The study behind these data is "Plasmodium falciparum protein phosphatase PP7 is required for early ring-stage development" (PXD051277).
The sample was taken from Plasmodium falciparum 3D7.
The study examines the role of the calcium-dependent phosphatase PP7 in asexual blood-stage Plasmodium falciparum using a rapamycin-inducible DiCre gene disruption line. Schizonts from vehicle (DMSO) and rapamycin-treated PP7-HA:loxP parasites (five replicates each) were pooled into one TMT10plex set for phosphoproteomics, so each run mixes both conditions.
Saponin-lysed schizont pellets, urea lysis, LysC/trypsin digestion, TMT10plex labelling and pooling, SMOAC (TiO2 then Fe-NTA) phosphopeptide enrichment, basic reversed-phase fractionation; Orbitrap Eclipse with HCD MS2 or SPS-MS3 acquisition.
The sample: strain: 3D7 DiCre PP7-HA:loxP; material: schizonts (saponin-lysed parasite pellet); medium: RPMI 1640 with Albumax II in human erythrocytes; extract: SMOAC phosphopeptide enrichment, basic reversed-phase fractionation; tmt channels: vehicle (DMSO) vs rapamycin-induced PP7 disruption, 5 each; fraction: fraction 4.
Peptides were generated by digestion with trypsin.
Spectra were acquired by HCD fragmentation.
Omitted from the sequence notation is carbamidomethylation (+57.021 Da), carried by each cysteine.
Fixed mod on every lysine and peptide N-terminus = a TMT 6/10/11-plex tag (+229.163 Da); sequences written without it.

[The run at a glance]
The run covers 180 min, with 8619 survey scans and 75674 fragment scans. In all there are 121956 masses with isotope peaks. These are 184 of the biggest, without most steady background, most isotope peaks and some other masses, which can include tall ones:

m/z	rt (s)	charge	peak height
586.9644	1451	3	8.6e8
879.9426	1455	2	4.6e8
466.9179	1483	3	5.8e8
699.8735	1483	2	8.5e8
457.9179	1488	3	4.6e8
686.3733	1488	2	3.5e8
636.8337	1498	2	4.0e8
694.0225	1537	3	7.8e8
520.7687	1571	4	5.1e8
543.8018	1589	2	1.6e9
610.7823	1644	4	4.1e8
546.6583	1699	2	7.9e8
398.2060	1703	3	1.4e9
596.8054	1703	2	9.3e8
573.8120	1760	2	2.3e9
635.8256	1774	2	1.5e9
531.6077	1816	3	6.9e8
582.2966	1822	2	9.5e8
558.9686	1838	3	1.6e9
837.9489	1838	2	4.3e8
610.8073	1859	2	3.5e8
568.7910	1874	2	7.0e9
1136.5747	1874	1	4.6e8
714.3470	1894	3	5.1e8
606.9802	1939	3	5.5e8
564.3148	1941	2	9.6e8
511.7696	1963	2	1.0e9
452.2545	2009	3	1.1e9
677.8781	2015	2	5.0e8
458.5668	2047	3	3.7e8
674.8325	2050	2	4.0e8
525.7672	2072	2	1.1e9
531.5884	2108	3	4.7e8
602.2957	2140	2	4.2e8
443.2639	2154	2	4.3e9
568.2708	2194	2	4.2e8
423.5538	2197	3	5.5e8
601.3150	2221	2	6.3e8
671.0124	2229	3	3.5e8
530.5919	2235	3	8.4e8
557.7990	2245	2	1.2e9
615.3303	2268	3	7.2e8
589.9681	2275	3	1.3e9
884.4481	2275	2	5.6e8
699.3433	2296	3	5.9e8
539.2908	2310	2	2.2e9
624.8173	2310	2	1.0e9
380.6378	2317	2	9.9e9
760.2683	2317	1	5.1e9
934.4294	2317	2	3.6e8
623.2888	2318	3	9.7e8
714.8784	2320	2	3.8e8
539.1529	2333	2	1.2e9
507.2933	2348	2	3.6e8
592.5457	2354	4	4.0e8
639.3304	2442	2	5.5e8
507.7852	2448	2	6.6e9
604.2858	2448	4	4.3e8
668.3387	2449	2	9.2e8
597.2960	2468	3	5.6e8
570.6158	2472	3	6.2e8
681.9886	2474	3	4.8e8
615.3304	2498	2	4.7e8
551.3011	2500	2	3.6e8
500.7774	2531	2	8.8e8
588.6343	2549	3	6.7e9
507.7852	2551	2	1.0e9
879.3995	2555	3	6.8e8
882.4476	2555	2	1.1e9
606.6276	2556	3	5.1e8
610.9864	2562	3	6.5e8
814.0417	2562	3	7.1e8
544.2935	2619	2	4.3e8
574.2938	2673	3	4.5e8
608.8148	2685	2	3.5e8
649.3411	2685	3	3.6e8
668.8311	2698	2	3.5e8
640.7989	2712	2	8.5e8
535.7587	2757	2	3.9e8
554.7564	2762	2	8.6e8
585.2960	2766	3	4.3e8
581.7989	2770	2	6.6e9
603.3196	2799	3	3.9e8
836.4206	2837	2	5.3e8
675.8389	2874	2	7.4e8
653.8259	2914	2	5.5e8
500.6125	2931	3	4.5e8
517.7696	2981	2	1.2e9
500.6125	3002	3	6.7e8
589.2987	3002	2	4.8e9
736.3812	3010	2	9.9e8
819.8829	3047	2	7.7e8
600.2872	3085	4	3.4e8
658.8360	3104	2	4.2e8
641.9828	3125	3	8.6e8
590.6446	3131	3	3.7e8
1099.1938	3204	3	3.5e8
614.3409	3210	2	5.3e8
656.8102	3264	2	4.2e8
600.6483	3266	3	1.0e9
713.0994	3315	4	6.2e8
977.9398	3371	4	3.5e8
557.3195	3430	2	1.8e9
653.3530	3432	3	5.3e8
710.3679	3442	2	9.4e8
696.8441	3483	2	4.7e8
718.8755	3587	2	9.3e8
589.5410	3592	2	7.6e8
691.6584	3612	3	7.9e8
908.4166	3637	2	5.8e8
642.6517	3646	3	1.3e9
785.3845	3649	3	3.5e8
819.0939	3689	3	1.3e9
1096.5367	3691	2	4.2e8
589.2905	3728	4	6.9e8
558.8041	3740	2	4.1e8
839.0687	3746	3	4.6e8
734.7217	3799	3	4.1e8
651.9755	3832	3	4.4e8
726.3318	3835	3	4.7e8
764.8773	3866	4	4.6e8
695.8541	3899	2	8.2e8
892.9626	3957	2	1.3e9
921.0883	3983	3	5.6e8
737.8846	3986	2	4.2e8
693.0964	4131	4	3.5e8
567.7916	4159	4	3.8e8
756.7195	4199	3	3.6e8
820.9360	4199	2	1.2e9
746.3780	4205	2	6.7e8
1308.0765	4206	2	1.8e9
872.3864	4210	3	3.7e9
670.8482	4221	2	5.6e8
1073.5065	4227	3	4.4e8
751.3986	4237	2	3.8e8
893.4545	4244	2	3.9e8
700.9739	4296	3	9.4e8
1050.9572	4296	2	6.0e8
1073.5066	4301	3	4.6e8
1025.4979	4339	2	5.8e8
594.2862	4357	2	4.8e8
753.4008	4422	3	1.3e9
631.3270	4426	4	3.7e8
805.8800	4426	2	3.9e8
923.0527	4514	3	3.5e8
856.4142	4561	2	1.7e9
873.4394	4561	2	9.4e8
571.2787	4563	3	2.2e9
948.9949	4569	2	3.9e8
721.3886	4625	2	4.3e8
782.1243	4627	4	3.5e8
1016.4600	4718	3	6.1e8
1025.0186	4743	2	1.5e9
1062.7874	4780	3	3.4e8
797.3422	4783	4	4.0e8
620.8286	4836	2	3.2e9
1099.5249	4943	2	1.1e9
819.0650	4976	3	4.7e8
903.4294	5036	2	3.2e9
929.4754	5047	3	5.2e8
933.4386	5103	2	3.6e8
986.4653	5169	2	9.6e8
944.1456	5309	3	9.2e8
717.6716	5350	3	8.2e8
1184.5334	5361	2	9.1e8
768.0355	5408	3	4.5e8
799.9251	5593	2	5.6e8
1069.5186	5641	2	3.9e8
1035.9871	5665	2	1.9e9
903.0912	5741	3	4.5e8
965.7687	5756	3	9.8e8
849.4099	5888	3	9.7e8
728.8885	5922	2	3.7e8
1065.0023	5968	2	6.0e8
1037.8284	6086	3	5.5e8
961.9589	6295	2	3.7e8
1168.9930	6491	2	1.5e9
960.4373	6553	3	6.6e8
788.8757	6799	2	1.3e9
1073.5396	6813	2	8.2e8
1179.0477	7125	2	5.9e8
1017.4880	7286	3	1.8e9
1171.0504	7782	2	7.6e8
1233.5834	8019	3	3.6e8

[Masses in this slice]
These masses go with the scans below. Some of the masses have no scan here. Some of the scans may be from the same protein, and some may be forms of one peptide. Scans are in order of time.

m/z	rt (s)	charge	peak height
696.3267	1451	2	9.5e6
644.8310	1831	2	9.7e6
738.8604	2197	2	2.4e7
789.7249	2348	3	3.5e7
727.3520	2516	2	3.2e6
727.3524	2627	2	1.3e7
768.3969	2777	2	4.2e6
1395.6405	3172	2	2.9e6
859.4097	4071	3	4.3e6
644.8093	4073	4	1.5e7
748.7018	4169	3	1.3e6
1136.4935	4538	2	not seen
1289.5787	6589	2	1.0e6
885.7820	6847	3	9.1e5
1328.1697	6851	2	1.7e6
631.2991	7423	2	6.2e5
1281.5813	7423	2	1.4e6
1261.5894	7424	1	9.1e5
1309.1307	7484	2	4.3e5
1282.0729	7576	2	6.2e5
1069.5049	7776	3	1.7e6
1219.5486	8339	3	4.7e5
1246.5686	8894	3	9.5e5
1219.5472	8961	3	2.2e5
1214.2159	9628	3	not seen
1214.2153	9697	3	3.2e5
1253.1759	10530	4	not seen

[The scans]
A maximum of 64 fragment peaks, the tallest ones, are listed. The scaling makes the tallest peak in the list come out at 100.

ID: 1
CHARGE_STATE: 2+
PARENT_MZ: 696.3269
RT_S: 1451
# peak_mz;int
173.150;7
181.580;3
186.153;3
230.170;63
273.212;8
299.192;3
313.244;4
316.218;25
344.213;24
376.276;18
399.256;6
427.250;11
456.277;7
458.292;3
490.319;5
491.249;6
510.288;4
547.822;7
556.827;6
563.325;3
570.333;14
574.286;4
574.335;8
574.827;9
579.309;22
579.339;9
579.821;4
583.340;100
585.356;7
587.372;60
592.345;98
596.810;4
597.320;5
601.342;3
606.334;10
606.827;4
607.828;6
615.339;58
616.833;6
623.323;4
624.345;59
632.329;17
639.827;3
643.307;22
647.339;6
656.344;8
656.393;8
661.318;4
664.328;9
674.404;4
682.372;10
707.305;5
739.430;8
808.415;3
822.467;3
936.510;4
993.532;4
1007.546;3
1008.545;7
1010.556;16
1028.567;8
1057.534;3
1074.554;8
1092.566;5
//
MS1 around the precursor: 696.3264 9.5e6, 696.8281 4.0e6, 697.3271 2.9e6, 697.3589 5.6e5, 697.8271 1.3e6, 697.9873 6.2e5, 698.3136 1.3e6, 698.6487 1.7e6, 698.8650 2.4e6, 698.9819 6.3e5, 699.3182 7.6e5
Matches:
* NM[Oxidation]M[Oxidation]S[Phospho]PNK (0.99)
Fragment matches: intact tag (230.170); a1 (316.218); b1 (344.213); y1 (376.276); b2-64 (427.250); y2 (490.319); b2 (491.249); b3-64 (574.286); y3 (587.372); prec-98^2+ (647.339); y4-98 (656.393); prec-64^2+ (664.328); b4-98 (707.305)

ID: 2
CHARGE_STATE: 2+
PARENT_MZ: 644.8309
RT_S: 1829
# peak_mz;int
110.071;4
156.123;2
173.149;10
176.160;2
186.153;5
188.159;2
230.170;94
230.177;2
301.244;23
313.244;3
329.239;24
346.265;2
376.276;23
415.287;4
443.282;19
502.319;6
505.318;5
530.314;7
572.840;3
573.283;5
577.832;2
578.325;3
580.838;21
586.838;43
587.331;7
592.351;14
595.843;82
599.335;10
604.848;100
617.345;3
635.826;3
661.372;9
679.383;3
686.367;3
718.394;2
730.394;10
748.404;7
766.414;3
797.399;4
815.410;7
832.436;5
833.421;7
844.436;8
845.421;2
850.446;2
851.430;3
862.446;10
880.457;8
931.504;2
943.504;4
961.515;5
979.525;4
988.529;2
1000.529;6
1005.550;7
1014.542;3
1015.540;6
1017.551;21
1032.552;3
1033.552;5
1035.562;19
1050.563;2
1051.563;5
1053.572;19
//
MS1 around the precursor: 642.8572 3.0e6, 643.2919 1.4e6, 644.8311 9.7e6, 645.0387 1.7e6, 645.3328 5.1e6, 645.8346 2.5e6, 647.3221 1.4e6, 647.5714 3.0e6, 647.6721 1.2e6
Matches:
* VNSS[Phospho]SEK (0.85)
* VNSSS[Phospho]EK (0.10)
* VNS[Phospho]SSEK (0.05)
Same sequence; the site is what is uncertain.
Fragment matches (first sequence): intact tag (230.170); a1 (301.244); b1 (329.239); y1 (376.276); a2 (415.287); b2 (443.282); a3 (502.319); y2 (505.318); b3 (530.314); y3 (592.351); prec-98^2+ (595.843); b4-98 (599.335); prec-18^2+ (635.826); y4-98 (661.372); b5-98 (686.367); y5-98 (748.404); b6-98 (815.410); y6-98 (862.446)

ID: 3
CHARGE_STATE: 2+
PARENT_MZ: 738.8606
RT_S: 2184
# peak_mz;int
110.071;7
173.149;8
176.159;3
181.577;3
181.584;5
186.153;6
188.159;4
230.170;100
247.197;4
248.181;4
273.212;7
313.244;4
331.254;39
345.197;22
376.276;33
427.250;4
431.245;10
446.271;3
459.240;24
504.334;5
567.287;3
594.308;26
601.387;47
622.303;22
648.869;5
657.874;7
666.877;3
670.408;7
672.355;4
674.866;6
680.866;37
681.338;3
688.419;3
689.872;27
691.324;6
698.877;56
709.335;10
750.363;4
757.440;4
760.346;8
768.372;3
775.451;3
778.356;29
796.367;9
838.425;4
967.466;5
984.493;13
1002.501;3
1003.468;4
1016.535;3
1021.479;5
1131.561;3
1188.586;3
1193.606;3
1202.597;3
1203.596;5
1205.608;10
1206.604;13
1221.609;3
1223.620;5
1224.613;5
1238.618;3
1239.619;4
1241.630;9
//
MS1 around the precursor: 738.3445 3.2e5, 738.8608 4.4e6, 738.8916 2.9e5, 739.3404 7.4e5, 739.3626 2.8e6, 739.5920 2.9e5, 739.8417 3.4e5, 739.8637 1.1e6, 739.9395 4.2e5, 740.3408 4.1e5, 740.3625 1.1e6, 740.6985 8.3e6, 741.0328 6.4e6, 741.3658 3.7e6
Matches:
* DNYSS[Phospho]PQK (0.95)
Fragment matches: intact tag (230.170); b1 (345.197); y1 (376.276); a2 (431.245); b2 (459.240); y2 (504.334); a3 (594.308); y3 (601.387); b3 (622.303); y4-98 (670.408); a4 (681.338); prec-98^2+ (689.872); b4-18 (691.324); b4 (709.335); y5-98 (757.440); b5-98 (778.356); b7-98 (1003.468)

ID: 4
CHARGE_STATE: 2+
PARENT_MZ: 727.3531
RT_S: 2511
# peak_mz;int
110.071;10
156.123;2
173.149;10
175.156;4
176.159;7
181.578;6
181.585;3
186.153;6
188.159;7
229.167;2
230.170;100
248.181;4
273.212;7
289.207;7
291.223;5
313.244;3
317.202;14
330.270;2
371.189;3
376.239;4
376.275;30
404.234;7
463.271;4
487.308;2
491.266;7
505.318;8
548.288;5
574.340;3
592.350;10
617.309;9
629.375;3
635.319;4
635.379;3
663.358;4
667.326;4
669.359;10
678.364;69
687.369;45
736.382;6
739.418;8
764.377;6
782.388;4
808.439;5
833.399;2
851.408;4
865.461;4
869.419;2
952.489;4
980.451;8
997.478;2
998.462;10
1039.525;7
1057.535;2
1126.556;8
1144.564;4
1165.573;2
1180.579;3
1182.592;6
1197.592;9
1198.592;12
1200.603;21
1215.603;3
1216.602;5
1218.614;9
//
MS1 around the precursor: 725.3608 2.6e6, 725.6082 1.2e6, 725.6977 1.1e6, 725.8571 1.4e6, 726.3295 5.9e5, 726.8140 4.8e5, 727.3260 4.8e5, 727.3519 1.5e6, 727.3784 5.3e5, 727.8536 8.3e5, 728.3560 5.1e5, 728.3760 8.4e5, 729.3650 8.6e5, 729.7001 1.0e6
Matches:
* SSSGS[Phospho]FSEK (0.85)
* SSSGSFS[Phospho]EK (0.10)
Same sequence; the site is what is uncertain.
Fragment matches (first sequence): intact tag (230.170); a1 (289.207); b1 (317.202); a2 (376.239); y1 (376.275); b2 (404.234); a3 (463.271); y2-18 (487.308); b3 (491.266); y2 (505.318); b4 (548.288); y3-18 (574.340); y3 (592.350); b5-98 (617.309); prec-98^2+ (678.364); y4 (739.418); b6-98 (764.377); y5-98 (808.439); b7-98 (851.408); y6-98 (865.461); y7-98 (952.489); b8-98 (980.451); y8-98 (1039.525)

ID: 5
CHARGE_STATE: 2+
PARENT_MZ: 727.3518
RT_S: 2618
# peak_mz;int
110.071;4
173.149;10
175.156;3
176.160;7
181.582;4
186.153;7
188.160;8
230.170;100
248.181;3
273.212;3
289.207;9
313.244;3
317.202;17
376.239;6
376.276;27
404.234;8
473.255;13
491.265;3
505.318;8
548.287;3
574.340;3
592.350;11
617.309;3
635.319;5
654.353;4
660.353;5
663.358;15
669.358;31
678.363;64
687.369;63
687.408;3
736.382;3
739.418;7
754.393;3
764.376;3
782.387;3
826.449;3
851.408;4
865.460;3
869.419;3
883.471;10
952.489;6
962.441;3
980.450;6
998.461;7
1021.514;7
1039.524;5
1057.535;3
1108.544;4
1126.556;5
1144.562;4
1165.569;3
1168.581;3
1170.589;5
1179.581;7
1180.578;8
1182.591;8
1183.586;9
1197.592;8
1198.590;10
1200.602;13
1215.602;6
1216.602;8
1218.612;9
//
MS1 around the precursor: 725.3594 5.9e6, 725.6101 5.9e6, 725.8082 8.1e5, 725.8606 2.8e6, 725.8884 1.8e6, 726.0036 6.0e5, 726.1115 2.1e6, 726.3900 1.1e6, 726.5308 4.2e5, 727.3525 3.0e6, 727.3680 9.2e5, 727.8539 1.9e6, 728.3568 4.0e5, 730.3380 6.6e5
Matches:
* SSSGS[Phospho]FSEK (0.50)
* SSS[Phospho]GSFSEK (0.35)
* SSSGSFS[Phospho]EK (0.15)
Same sequence; the site is what is uncertain.
Fragment matches (first sequence): intact tag (230.170); a1 (289.207); b1 (317.202); a2 (376.239); y1 (376.276); b2 (404.234); b3-18 (473.255); b3 (491.265); y2 (505.318); b4 (548.287); y3-18 (574.340); y3 (592.350); b5-98 (617.309); prec-98^2+ (678.363); y4 (739.418); b6-98 (764.376); b7-98 (851.408); y6-98 (865.460); y7-98 (952.489); b8-98 (980.450); y8-98 (1039.524)

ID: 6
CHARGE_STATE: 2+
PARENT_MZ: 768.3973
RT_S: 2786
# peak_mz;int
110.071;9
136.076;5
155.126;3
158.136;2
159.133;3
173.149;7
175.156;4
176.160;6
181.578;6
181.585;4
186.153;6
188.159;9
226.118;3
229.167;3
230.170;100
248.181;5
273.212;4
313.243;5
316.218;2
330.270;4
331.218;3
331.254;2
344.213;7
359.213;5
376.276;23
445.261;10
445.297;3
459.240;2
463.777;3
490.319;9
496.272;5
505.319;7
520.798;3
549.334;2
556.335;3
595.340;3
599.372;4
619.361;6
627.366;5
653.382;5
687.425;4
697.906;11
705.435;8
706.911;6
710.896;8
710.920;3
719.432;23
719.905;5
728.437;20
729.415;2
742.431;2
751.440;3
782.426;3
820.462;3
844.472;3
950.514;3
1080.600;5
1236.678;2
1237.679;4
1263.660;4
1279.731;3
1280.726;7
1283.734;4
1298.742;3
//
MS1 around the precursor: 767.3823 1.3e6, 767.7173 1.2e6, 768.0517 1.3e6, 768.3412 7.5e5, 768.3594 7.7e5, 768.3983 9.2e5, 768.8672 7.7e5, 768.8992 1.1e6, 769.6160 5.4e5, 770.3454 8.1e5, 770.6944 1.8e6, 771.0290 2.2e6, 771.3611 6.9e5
Matches: unidentified

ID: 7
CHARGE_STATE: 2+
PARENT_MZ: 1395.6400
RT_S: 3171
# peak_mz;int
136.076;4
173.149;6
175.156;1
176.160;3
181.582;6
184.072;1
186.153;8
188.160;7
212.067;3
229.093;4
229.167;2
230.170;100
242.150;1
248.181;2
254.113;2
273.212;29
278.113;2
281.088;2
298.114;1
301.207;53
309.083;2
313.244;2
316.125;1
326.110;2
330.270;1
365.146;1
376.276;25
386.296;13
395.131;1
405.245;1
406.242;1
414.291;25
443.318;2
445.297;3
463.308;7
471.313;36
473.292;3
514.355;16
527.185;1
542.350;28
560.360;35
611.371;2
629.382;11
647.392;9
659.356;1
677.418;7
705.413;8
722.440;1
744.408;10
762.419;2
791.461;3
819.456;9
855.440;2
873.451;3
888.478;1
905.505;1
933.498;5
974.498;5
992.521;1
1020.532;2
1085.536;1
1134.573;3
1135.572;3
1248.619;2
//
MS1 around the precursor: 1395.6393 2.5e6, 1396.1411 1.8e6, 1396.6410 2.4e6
Matches:
* AIGAYNNSNNNNNQT[Phospho]EDSPSK (0.90)
* AIGAYNNSNNNNNQTEDS[Phospho]PSK (0.05)
Same sequence; the site is what is uncertain.
Fragment matches (first sequence): immonium Y (136.076); NN internal (229.093); intact tag (230.170); IGA internal (242.150); a1 (273.212); YN internal (278.113); NNS-18 internal (298.114); b1 (301.207); NNS internal (316.125); y1 (376.276); a2 (386.296); b2 (414.291); a3 (443.318); y2-18 (445.297); y2 (463.308); b3 (471.313); a4 (514.355); b4 (542.350); y3 (560.360); y4-18 (629.382); y4 (647.392); a5 (677.418); b5 (705.413); y5-18 (744.408); y5 (762.419); a6 (791.461); b6 (819.456); y6-18 (873.451); a7 (905.505); b7 (933.498); y7-98 (974.498); b8 (1020.532); b9 (1134.573); b9 isotope (1135.572); b10 (1248.619)

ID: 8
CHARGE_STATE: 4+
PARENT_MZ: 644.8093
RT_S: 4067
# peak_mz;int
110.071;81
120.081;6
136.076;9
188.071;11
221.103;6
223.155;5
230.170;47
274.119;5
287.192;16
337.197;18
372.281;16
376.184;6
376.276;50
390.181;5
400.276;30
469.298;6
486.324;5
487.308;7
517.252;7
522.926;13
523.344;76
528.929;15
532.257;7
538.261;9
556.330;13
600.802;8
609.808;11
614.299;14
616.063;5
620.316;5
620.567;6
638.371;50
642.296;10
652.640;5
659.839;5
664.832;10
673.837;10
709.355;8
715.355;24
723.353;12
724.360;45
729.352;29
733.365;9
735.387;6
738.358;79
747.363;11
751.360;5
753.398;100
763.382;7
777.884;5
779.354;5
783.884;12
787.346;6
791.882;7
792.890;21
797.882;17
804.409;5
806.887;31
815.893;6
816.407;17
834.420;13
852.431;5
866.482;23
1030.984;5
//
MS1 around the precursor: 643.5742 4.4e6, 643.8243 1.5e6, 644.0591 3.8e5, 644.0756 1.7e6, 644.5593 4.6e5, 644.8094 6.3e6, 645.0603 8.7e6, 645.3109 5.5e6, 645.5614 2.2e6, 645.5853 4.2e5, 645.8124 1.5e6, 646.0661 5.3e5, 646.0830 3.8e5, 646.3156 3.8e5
Matches:
* GLSS[Phospho]YDNNRQEHIDDFK (0.85)
* GLS[Phospho]SYDNNRQEHIDDFK (0.15)
Same sequence; the site is what is uncertain.
Fragment matches (first sequence): immonium H (110.071); immonium F (120.081); immonium Y (136.076); intact tag (230.170); b1 (287.192); a2 (372.281); y1 (376.276); b2 (400.276); b3-18 (469.298); b3 (487.308); y2 (523.344); b4-98 (556.330); b9-98^2+ (609.808); prec-98^4+ (620.316); prec-98^4+ isotope (620.567); y3 (638.371); b10-98^2+ (673.837); y4-18 (735.387); b11-98^2+ (738.358); y4 (753.398); b11^2+ (787.346); b12-98^2+ (806.887); b6-98 (834.420); y5 (866.482)

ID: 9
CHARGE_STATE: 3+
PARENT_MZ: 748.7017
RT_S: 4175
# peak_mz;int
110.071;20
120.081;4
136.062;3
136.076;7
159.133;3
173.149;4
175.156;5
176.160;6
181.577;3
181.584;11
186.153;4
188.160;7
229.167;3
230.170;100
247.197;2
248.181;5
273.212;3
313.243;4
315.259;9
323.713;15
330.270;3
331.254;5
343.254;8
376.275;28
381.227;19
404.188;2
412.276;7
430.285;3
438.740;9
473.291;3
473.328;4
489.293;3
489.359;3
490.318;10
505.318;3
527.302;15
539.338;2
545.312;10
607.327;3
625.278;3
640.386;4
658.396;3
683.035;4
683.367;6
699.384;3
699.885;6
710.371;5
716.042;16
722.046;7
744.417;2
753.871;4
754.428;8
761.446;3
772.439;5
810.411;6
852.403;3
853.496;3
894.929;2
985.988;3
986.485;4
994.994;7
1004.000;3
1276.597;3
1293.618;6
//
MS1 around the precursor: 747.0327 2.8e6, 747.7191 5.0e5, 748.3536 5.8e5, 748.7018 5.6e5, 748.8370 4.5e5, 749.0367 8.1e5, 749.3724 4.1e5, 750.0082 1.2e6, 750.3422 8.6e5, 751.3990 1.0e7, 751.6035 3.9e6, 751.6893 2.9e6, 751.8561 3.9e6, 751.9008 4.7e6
Matches:
* IS[Phospho]DINVTSNDDDRNK (0.99)
Fragment matches: intact tag (230.170); a1 (315.259); y3^2+ (323.713); b1 (343.254); y1 (376.275); y4^2+ (381.227); b2-98 (412.276); y5^2+ (438.740); y2-17 (473.291); y2 (490.318); b3-98 (527.302); b3 (625.278); b4-98 (640.386); prec-98^3+ (716.042); y4-17 (744.417); y11^2+ (753.871); b5-98 (754.428); y4 (761.446); y12^2+ (810.411); b5 (852.403); b6-98 (853.496); y9-17 (1276.597); y9 (1293.618)

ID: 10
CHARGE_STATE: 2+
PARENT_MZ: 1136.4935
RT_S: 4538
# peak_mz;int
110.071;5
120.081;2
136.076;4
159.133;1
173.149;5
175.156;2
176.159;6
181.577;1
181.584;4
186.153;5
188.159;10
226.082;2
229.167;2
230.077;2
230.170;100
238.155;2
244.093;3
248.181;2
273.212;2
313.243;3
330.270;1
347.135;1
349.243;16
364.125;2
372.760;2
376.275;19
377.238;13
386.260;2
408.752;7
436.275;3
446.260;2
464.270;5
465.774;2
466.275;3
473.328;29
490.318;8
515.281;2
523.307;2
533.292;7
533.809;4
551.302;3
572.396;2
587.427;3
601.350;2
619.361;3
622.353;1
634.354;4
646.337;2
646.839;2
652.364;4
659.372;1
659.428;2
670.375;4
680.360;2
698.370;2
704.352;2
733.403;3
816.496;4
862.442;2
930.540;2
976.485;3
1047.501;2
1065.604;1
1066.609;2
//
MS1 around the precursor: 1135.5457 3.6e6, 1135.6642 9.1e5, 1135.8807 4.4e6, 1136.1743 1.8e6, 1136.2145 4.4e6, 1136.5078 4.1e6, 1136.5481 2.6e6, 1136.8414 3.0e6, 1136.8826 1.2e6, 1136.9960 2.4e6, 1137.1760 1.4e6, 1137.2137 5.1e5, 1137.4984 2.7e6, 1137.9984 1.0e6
Matches: not identified

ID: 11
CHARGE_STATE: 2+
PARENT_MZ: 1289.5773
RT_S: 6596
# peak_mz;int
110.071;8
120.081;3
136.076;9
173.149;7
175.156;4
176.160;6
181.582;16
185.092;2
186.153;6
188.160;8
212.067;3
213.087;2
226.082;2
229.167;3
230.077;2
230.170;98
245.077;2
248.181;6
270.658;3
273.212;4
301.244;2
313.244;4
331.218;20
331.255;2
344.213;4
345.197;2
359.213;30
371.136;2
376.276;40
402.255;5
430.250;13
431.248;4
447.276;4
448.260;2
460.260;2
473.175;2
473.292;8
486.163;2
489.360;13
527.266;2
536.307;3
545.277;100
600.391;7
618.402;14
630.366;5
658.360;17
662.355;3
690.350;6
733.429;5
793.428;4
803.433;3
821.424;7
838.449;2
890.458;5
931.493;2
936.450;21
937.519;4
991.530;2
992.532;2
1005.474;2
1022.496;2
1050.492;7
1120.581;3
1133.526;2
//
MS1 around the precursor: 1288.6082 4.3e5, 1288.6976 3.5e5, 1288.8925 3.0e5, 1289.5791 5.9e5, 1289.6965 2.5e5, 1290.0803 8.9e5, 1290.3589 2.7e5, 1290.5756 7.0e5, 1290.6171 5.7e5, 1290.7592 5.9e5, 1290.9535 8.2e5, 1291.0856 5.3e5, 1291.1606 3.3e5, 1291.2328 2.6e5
Matches:
* EADIYDNM[Oxidation]YS[Phospho]NGFDEIK (0.90)
* EADIYDNM[Oxidation]Y[Phospho]SNGFDEIK (0.10)
Same sequence; the site is what is uncertain.
Fragment matches (first sequence): immonium F (120.081); immonium Y (136.076); DN internal (230.077); intact tag (230.170); DE internal (245.077); a1 (331.218); b1 (359.213); y1 (376.276); a2 (402.255); b2 (430.250); y2 (489.360); b3-18 (527.266); b3 (545.277); y3-18 (600.391); y3 (618.402); a4 (630.366); b4 (658.360); y4 (733.429); a5 (793.428); b5 (821.424); b6 (936.450); y6 (937.519); a7 (1022.496); b7 (1050.492); y8-98 (1120.581); b8-64 (1133.526)

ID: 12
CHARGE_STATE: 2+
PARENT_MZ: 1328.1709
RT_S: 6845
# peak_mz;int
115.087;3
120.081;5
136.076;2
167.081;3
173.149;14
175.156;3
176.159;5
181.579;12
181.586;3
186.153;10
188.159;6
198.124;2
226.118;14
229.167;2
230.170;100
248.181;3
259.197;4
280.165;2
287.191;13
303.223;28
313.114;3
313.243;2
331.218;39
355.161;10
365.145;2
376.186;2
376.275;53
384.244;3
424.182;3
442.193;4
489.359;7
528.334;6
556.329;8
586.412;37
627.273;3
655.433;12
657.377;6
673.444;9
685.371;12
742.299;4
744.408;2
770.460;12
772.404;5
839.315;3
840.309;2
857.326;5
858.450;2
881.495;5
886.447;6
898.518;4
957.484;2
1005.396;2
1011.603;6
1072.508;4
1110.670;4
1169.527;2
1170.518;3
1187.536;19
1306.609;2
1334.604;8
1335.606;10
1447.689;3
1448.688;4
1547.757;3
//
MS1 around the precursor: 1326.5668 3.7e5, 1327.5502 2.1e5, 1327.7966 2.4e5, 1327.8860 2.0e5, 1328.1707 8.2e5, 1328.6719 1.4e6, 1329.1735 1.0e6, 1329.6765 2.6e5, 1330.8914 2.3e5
Matches:
* TPQESNADDFIVIQDS[Phospho]PIK (0.99)
Fragment matches: immonium F (120.081); PQ-28 internal (198.124); PQ internal (226.118); intact tag (230.170); a1 (303.223); b1 (331.218); PQE internal (355.161); DFI internal (376.186); y1 (376.275); PQES internal (442.193); y2 (489.359); a3 (528.334); b3 (556.329); y3 (586.412); PQESNA internal (627.273); y4-98 (655.433); a4 (657.377); b4 (685.371); a5 (744.408); y5-98 (770.460); b5 (772.404); a6 (858.450); b6 (886.447); y6-98 (898.518); b7 (957.484); y7-98 (1011.603); b8 (1072.508); y8-98 (1110.670); b9-18 (1169.527); b9-17 (1170.518); b9 (1187.536); a10 (1306.609); b10 (1334.604); b10 isotope (1335.606); b11 (1447.689); b11 isotope (1448.688)

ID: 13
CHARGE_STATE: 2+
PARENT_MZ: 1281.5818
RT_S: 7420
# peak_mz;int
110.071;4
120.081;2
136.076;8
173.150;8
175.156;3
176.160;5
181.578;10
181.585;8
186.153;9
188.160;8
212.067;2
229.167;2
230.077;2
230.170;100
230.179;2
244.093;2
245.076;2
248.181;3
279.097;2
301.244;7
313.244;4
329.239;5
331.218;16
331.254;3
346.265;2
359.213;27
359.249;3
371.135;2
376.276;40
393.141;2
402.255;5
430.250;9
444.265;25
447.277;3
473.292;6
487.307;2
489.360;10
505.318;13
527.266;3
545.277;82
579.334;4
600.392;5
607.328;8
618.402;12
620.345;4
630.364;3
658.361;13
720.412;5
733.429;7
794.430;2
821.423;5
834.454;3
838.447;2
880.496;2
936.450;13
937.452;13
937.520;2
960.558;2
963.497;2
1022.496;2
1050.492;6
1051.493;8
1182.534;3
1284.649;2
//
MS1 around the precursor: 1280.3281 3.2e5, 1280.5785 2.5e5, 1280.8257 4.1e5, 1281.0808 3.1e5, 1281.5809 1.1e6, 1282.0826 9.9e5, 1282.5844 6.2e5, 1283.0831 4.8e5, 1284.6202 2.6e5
Compared with scan 11, the neutral mass is about 15.99 Da lighter. Shared peaks include scan 11's b5, b6, b7, y1, y2, y3, y4 and y6.
Matches:
* EADIYDNMY[Phospho]SNGFDEIK (0.50)
* EADIYDNMYS[Phospho]NGFDEIK (0.45)
Same sequence; the site is what is uncertain.
Fragment matches (first sequence): immonium F (120.081); immonium Y (136.076); DN internal (230.077); intact tag (230.170); DE internal (245.076); YD internal (279.097); a1 (331.218); b1 (359.213); y1-17 (359.249); y1 (376.276); YDN internal (393.141); a2 (402.255); b2 (430.250); y2 (489.360); b3-18 (527.266); b3 (545.277); y3-18 (600.392); y3 (618.402); a4 (630.364); b4 (658.361); y4 (733.429); b5 (821.423); y5 (880.496); b6 (936.450); b6 isotope (937.452); y6 (937.520); a7 (1022.496); b7 (1050.492); b7 isotope (1051.493)

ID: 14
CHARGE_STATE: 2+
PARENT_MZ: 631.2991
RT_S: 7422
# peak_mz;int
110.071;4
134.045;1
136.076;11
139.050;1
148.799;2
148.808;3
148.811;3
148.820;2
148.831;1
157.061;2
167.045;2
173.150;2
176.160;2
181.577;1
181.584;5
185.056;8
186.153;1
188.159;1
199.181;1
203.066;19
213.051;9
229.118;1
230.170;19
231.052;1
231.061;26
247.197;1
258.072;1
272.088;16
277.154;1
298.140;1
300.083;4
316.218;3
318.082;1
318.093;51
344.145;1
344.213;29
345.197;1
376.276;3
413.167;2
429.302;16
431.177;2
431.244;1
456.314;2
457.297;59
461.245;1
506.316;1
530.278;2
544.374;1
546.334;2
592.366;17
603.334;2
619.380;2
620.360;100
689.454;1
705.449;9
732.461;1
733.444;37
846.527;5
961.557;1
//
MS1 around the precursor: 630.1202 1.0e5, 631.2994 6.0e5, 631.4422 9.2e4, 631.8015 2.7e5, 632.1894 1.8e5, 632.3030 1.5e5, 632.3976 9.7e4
Matches:
* NLYIIDS[Phospho]D (0.99)
Fragment matches: y1 (134.045); immonium Y (136.076); y2-98 (203.066); ID internal (229.118); intact tag (230.170); LY internal (277.154); a1 (316.218); y3-98 (318.093); b1 (344.213); a2 (429.302); y4-98 (431.177); b2 (457.297); a3 (592.366); b3-17 (603.334); b3 (620.360); a4 (705.449); b4 (733.444); b5 (846.527); b6 (961.557)

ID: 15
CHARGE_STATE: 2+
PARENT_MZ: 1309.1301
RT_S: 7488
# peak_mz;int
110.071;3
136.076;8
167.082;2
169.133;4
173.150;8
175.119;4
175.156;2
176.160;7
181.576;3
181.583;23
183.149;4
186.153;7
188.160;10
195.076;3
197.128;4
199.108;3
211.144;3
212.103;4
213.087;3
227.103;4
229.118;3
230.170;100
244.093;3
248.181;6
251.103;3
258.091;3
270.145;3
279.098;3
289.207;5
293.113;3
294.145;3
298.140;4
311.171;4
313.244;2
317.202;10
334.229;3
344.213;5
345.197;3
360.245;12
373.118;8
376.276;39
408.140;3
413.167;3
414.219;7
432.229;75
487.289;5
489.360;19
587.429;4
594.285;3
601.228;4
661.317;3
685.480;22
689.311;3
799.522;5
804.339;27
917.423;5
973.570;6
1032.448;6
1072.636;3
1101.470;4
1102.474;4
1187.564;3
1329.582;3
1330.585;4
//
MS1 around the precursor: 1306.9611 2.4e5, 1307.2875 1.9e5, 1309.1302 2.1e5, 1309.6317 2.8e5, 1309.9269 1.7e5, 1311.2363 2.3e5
Matches:
* SDPCDLDS[Phospho]IDYEVNPVLK (0.80)
* SDPCDLDSIDY[Phospho]EVNPVLK (0.15)
Same sequence; the site is what is uncertain.
Fragment matches (first sequence): immonium Y (136.076); PV-28 internal (169.133); PV internal (197.128); NP internal (212.103); DP internal (213.087); DL internal (229.118); intact tag (230.170); DY-28 internal (251.103); PC internal (258.091); DY internal (279.098); a1 (289.207); YE internal (293.113); VNP internal (311.171); b1 (317.202); DPC internal (373.118); y1 (376.276); DYE internal (408.140); b2-18 (414.219); b2 (432.229); y2 (489.360); PCDLD internal (601.228); a4 (661.317); y4 (685.480); b4 (689.311); y5 (799.522); b5 (804.339); b6 (917.423); b7 (1032.448); b8-98 (1101.470); b8-98 isotope (1102.474); b10-98 (1329.582); b10-98 isotope (1330.585)

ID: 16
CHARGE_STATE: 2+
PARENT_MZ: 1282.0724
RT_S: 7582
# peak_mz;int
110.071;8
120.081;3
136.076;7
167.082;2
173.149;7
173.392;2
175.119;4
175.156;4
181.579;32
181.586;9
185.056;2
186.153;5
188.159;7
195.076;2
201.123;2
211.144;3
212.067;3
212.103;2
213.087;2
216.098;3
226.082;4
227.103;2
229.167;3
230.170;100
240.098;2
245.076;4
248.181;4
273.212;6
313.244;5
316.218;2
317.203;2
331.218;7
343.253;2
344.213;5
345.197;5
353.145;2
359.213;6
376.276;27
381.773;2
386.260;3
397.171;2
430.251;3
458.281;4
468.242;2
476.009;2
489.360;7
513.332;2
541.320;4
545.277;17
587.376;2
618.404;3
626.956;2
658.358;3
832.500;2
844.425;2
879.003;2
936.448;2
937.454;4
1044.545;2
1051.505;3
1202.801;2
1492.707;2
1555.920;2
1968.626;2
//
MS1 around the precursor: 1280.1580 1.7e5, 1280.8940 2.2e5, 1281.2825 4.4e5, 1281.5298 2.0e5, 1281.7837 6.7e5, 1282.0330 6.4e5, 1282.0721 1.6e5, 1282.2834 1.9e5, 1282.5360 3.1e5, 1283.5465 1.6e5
Relative to scan 11, this peptide measures about 15.01 Da lighter. The peaks in common include that scan's b1, b2, b3, b4, b6, y1, y2 and y3.
Matches:
* EADIYDNMY[Phospho]SN[Deamidated]GFDEIK (0.55)
* EADIYDN[Deamidated]MY[Phospho]SNGFDEIK (0.15)
Fragment matches (first sequence): immonium F (120.081); immonium Y (136.076); intact tag (230.170); a1 (331.218); b1 (359.213); y1 (376.276); b2 (430.251); y2 (489.360); b3 (545.277); y3 (618.404); b4 (658.358); b6 (936.448)

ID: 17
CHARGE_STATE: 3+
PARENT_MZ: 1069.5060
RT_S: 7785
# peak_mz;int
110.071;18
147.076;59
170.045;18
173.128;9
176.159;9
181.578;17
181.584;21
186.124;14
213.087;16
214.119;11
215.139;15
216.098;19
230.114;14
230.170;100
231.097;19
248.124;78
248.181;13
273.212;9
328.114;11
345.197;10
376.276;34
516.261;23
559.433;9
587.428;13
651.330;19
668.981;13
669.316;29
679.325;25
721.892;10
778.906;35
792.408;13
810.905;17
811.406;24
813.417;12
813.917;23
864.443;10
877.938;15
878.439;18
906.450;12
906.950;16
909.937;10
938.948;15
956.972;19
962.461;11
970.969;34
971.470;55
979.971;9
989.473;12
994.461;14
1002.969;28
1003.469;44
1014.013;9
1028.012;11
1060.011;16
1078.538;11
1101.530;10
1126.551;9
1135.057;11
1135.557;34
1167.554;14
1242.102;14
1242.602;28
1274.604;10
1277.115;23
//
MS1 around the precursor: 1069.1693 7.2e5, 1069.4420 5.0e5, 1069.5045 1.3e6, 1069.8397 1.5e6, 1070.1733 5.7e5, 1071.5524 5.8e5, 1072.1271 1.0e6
Matches: unassigned

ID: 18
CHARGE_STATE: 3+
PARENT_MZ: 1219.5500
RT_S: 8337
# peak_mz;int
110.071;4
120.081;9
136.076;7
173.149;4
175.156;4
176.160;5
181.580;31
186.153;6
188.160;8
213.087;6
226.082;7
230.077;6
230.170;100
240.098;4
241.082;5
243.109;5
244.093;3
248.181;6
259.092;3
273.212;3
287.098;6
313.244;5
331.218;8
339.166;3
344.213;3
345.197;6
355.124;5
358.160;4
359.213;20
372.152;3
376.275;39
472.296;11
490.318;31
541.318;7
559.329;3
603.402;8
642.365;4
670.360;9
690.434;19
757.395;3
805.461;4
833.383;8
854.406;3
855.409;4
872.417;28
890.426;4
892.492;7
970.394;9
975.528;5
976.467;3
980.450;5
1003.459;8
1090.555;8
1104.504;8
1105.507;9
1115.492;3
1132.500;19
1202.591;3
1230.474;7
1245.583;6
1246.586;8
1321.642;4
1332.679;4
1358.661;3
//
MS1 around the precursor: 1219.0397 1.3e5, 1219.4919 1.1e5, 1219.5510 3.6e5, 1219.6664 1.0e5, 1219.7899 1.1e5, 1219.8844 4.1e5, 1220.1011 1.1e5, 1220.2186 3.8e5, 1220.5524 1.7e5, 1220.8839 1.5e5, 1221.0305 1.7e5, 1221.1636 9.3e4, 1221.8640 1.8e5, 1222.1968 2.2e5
Matches:
* ELSES[Phospho]DMELLNQENDGFLEDM[Oxidation]SDSINK (0.80)
* ELS[Phospho]ESDMELLNQENDGFLEDM[Oxidation]SDSINK (0.20)
Same sequence; the site is what is uncertain.
Fragment matches (first sequence): immonium F (120.081); EN-18 internal (226.082); ND internal (230.077); intact tag (230.170); NQ internal (243.109); EN internal (244.093); NDG internal (287.098); a1 (331.218); LED internal (358.160); b1 (359.213); NQE internal (372.152); y1 (376.275); b2 (472.296); y2 (490.318); b3-18 (541.318); b3 (559.329); y3 (603.402); b4-18 (670.360); y4 (690.434); b5-98 (757.395); y5 (805.461); b6-98 (872.417); y6 (892.492); b6 (970.394); y7-64 (975.528); b7-98 (1003.459); y8-64 (1090.555); b8-98 (1132.500); b8 (1230.474); b9-98 (1245.583); b9-98 isotope (1246.586); y10-64 (1332.679); b10-98 (1358.661)

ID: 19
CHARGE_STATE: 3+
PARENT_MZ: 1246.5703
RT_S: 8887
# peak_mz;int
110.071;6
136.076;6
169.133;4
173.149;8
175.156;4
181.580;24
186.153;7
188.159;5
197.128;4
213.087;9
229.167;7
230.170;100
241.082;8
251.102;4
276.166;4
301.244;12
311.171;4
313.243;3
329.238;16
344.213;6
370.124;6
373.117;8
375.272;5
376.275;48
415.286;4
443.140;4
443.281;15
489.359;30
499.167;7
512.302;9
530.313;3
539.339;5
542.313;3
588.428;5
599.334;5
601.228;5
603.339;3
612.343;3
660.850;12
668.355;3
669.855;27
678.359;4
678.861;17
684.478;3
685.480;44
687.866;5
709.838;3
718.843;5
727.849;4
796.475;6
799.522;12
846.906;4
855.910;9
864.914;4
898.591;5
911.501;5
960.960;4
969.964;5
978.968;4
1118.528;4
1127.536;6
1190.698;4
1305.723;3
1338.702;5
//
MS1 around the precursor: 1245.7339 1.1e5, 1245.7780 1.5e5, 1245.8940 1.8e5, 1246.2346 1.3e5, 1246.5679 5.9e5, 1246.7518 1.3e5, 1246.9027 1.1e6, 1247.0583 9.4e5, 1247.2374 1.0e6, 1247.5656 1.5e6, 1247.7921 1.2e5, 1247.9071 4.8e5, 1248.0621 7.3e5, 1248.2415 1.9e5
Matches:
* VNSS[Phospho]S[Phospho]EKSDPCDLDS[Phospho]IDYEVNPVLK (0.35)
* VNSS[Phospho]SEKS[Phospho]DPCDLDS[Phospho]IDYEVNPVLK (0.30)
* VNSSS[Phospho]EKS[Phospho]DPCDLDS[Phospho]IDYEVNPVLK (0.15)
* VNSS[Phospho]S[Phospho]EKS[Phospho]DPCDLDSIDYEVNPVLK (0.05)
Same sequence; the site is what is uncertain.
Fragment matches (first sequence): immonium Y (136.076); intact tag (230.170); a1 (301.244); VNP internal (311.171); b1 (329.238); DPC internal (373.117); y1 (376.275); a2 (415.286); b2 (443.281); y2 (489.359); b3-18 (512.302); b3 (530.313); y3 (588.428); b4-98 (599.334); PCDLD internal (601.228); y4 (685.480); b9-98^2+ (727.849); y5 (799.522); y6 (898.591); y8 (1190.698); y9 (1305.723)

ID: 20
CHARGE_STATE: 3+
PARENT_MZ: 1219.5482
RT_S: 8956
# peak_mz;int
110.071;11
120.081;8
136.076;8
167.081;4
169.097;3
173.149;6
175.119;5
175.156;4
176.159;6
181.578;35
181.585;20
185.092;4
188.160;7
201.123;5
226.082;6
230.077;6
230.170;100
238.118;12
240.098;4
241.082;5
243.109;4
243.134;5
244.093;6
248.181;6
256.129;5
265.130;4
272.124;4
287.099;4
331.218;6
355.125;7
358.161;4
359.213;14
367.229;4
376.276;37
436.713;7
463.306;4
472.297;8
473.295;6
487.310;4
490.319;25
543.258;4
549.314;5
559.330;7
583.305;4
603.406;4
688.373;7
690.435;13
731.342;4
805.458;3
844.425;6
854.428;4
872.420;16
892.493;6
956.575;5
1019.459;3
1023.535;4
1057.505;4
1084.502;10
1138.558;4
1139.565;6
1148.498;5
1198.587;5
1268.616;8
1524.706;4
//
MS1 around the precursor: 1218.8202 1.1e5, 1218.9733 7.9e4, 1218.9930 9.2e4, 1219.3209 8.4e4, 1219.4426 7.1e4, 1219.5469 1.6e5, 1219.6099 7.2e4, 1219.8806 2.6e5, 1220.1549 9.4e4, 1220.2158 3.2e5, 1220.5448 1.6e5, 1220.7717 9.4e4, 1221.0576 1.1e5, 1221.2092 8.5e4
Matches:
* ELSES[Phospho]DM[Oxidation]ELLNQENDGFLEDMSDSINK (0.99)
Fragment matches: immonium F (120.081); intact tag (230.170); NDG internal (287.099); a1 (331.218); LED internal (358.161); b1 (359.213); y1 (376.276); b2 (472.297); y2-17 (473.295); y2 (490.319); b3 (559.330); y3 (603.406); b4 (688.373); y4 (690.435); y5 (805.458); b6-98 (872.420); y6 (892.493); b7-98 (1019.459); y7 (1023.535); y8 (1138.558); y8 isotope (1139.565); b8-98 (1148.498)

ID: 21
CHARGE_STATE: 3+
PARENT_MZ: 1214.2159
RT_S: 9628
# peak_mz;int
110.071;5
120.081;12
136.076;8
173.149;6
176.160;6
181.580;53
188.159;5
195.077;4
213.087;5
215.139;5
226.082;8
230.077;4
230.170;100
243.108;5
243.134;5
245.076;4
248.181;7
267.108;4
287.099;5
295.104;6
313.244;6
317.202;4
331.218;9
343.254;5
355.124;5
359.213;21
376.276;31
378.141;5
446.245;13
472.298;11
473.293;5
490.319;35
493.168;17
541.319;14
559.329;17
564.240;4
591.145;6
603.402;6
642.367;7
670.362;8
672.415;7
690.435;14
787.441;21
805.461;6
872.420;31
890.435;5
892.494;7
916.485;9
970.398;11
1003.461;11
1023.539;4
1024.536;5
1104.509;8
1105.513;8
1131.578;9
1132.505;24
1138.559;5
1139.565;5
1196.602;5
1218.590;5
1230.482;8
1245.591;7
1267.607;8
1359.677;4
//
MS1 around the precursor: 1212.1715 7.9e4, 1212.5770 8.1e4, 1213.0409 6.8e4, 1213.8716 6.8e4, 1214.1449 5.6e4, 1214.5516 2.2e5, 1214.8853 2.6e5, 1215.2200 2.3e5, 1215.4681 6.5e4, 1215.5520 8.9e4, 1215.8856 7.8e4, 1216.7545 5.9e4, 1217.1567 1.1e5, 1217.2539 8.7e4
Compared with scan 20, this peptide measures about 16.00 Da lighter. Recurring here: scan 20's y1, y2, y3, y4, y5, y6, y7 and y8.
Matches:
* ELSES[Phospho]DMELLNQENDGFLEDMSDSINK (0.85)
* ELS[Phospho]ESDMELLNQENDGFLEDMSDSINK (0.15)
Same sequence; the site is what is uncertain.
Fragment matches (first sequence): immonium F (120.081); EL-28 internal (215.139); ND internal (230.077); intact tag (230.170); NQ internal (243.108); EL internal (243.134); ED internal (245.076); NDG internal (287.099); a1 (331.218); b1 (359.213); y1 (376.276); b2 (472.298); y2-17 (473.293); y2 (490.319); b3-18 (541.319); b3 (559.329); y3 (603.402); b4-18 (670.362); y4 (690.435); y5 (805.461); b6-98 (872.420); y6 (892.494); b6 (970.398); b7-98 (1003.461); y7 (1023.539); y7 isotope (1024.536); b8-98 (1132.505); y8 (1138.559); y8 isotope (1139.565); b8 (1230.482); b9-98 (1245.591); y9 (1267.607)

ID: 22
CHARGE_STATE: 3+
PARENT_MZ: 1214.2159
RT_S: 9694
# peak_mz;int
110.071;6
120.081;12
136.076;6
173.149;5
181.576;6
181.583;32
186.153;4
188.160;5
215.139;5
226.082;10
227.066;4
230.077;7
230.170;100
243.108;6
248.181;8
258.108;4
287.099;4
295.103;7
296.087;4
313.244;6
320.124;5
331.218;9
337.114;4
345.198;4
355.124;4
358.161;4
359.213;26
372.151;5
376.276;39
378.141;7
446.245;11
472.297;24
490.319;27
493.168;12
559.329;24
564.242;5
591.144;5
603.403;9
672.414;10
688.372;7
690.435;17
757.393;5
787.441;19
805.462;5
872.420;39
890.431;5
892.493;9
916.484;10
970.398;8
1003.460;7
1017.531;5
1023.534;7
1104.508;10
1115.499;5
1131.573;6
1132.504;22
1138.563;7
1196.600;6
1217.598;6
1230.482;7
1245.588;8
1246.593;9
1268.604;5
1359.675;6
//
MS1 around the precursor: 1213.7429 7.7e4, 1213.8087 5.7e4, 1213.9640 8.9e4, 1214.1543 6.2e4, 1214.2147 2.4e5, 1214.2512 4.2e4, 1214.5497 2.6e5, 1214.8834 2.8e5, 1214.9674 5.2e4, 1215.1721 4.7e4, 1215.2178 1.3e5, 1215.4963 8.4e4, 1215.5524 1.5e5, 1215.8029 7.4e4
Same precursor as scan 21. The peaks in common include that scan's y1, y2, y3, y4, y5, y6, y7 and y8.
Matches:
* ELSES[Phospho]DMELLNQENDGFLEDMSDSINK (0.99)
Fragment matches: immonium F (120.081); ND internal (230.077); intact tag (230.170); NQ internal (243.108); QE internal (258.108); NDG internal (287.099); DGF internal (320.124); a1 (331.218); LED internal (358.161); b1 (359.213); NQE internal (372.151); y1 (376.276); b2 (472.297); y2 (490.319); b3 (559.329); y3 (603.403); b4 (688.372); y4 (690.435); b5-98 (757.393); y5 (805.462); b6-98 (872.420); y6 (892.493); b6 (970.398); b7-98 (1003.460); y7 (1023.534); b8-98 (1132.504); y8 (1138.563); b8 (1230.482); b9-98 (1245.588); b9-98 isotope (1246.593)

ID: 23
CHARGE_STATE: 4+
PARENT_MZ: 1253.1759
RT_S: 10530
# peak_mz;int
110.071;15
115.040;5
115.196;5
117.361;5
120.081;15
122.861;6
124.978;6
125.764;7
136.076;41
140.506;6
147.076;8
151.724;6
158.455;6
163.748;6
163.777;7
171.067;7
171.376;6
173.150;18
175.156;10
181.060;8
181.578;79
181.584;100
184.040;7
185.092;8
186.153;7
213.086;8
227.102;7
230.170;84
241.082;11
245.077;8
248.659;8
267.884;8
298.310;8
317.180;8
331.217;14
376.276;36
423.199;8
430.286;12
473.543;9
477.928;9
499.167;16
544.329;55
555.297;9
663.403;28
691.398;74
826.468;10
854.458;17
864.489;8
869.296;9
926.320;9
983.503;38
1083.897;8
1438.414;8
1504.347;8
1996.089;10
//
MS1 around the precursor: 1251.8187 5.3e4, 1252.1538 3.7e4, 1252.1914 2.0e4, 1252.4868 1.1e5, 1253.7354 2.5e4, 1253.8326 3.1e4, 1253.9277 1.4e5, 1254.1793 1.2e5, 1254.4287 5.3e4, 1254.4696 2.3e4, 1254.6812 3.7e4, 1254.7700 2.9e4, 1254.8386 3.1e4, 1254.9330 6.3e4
Matches: unassigned

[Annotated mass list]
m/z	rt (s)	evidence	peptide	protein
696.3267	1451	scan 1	NM[Oxidation]M[Oxidation]S[Phospho]PNK	CDT1-like protein, putative (A0A5K1K996)
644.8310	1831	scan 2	VNSS[Phospho]SEK (site uncertain)	CDT1-like protein, putative (A0A5K1K996)
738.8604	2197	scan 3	DNYSS[Phospho]PQK	CDT1-like protein, putative (A0A5K1K996)
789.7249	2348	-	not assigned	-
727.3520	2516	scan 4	SSSGS[Phospho]FSEK (site uncertain)	Phosphatase 2A regulatory subunit-related protein, putative (Q8IDD8)
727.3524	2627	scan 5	SSSGS[Phospho]FSEK (site uncertain)	Phosphatase 2A regulatory subunit-related protein, putative (Q8IDD8)
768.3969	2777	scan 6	not assigned	-
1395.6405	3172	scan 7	AIGAYNNSNNNNNQT[Phospho]EDSPSK (site uncertain)	CDT1-like protein, putative (A0A5K1K996)
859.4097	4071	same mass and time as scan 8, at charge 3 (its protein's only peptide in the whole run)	GLSS[Phospho]YDNNRQEHIDDFK (site uncertain)	CID domain-containing protein (O96234) (rests on one peptide)
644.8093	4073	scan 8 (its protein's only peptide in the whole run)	GLSS[Phospho]YDNNRQEHIDDFK (site uncertain)	CID domain-containing protein (O96234) (rests on one peptide)
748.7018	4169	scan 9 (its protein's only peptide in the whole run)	IS[Phospho]DINVTSNDDDRNK	Protein transport protein SEC20, putative (A0A5K1K9E7) (rests on one peptide)
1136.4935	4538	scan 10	not assigned	-
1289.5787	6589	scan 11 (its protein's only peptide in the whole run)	EADIYDNM[Oxidation]YS[Phospho]NGFDEIK (site uncertain)	O-phosphoseryl-tRNA(Sec) selenium transferase (Q8I5Z4) (rests on one peptide)
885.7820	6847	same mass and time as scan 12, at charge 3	TPQESNADDFIVIQDS[Phospho]PIK	CDT1-like protein, putative (A0A5K1K996)
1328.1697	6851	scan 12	TPQESNADDFIVIQDS[Phospho]PIK	CDT1-like protein, putative (A0A5K1K996)
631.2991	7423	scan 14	NLYIIDS[Phospho]D	Phosphatase 2A regulatory subunit-related protein, putative (Q8IDD8)
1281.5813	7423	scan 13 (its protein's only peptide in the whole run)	EADIYDNMY[Phospho]SNGFDEIK (site uncertain)	O-phosphoseryl-tRNA(Sec) selenium transferase (Q8I5Z4) (rests on one peptide)
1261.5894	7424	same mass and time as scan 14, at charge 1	NLYIIDS[Phospho]D	Phosphatase 2A regulatory subunit-related protein, putative (Q8IDD8)
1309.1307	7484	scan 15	SDPCDLDS[Phospho]IDYEVNPVLK (site uncertain)	CDT1-like protein, putative (A0A5K1K996)
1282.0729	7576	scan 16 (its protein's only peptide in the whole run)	EADIYDNMY[Phospho]SN[Deamidated]GFDEIK (uncertain)	O-phosphoseryl-tRNA(Sec) selenium transferase (Q8I5Z4), if the peptide is right (rests on one peptide)
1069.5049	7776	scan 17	not assigned	-
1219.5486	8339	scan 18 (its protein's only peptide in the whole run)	ELSES[Phospho]DMELLNQENDGFLEDM[Oxidation]SDSINK (site uncertain)	Plasmodium RESA N-terminal domain-containing protein (Q8IK18) (rests on one peptide)
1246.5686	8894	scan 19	VNSS[Phospho]S[Phospho]EKSDPCDLDS[Phospho]IDYEVNPVLK (site uncertain)	CDT1-like protein, putative (A0A5K1K996)
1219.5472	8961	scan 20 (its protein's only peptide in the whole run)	ELSES[Phospho]DM[Oxidation]ELLNQENDGFLEDMSDSINK	Plasmodium RESA N-terminal domain-containing protein (Q8IK18) (rests on one peptide)
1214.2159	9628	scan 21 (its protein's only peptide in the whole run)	ELSES[Phospho]DMELLNQENDGFLEDMSDSINK (site uncertain)	Plasmodium RESA N-terminal domain-containing protein (Q8IK18) (rests on one peptide)
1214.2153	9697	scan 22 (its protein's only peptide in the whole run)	ELSES[Phospho]DMELLNQENDGFLEDMSDSINK	Plasmodium RESA N-terminal domain-containing protein (Q8IK18) (rests on one peptide)
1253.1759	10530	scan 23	not assigned	-

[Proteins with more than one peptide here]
- Scans 1, 2, 3, 7, 12, 15 and 19: 7 peptides of CDT1-like protein, putative (PF3D7_1343300, A0A5K1K996). These scans cover residues 150-156, 328-335, 425-449, 719-737 and 775-795 of its 982 residues.
- Scans 4, 5 and 14: 2 peptides of Phosphatase 2A regulatory subunit-related protein, putative (PF3D7_1356400, Q8IDD8). These scans cover residues 23-31 and 999-1006 of its 1006 residues.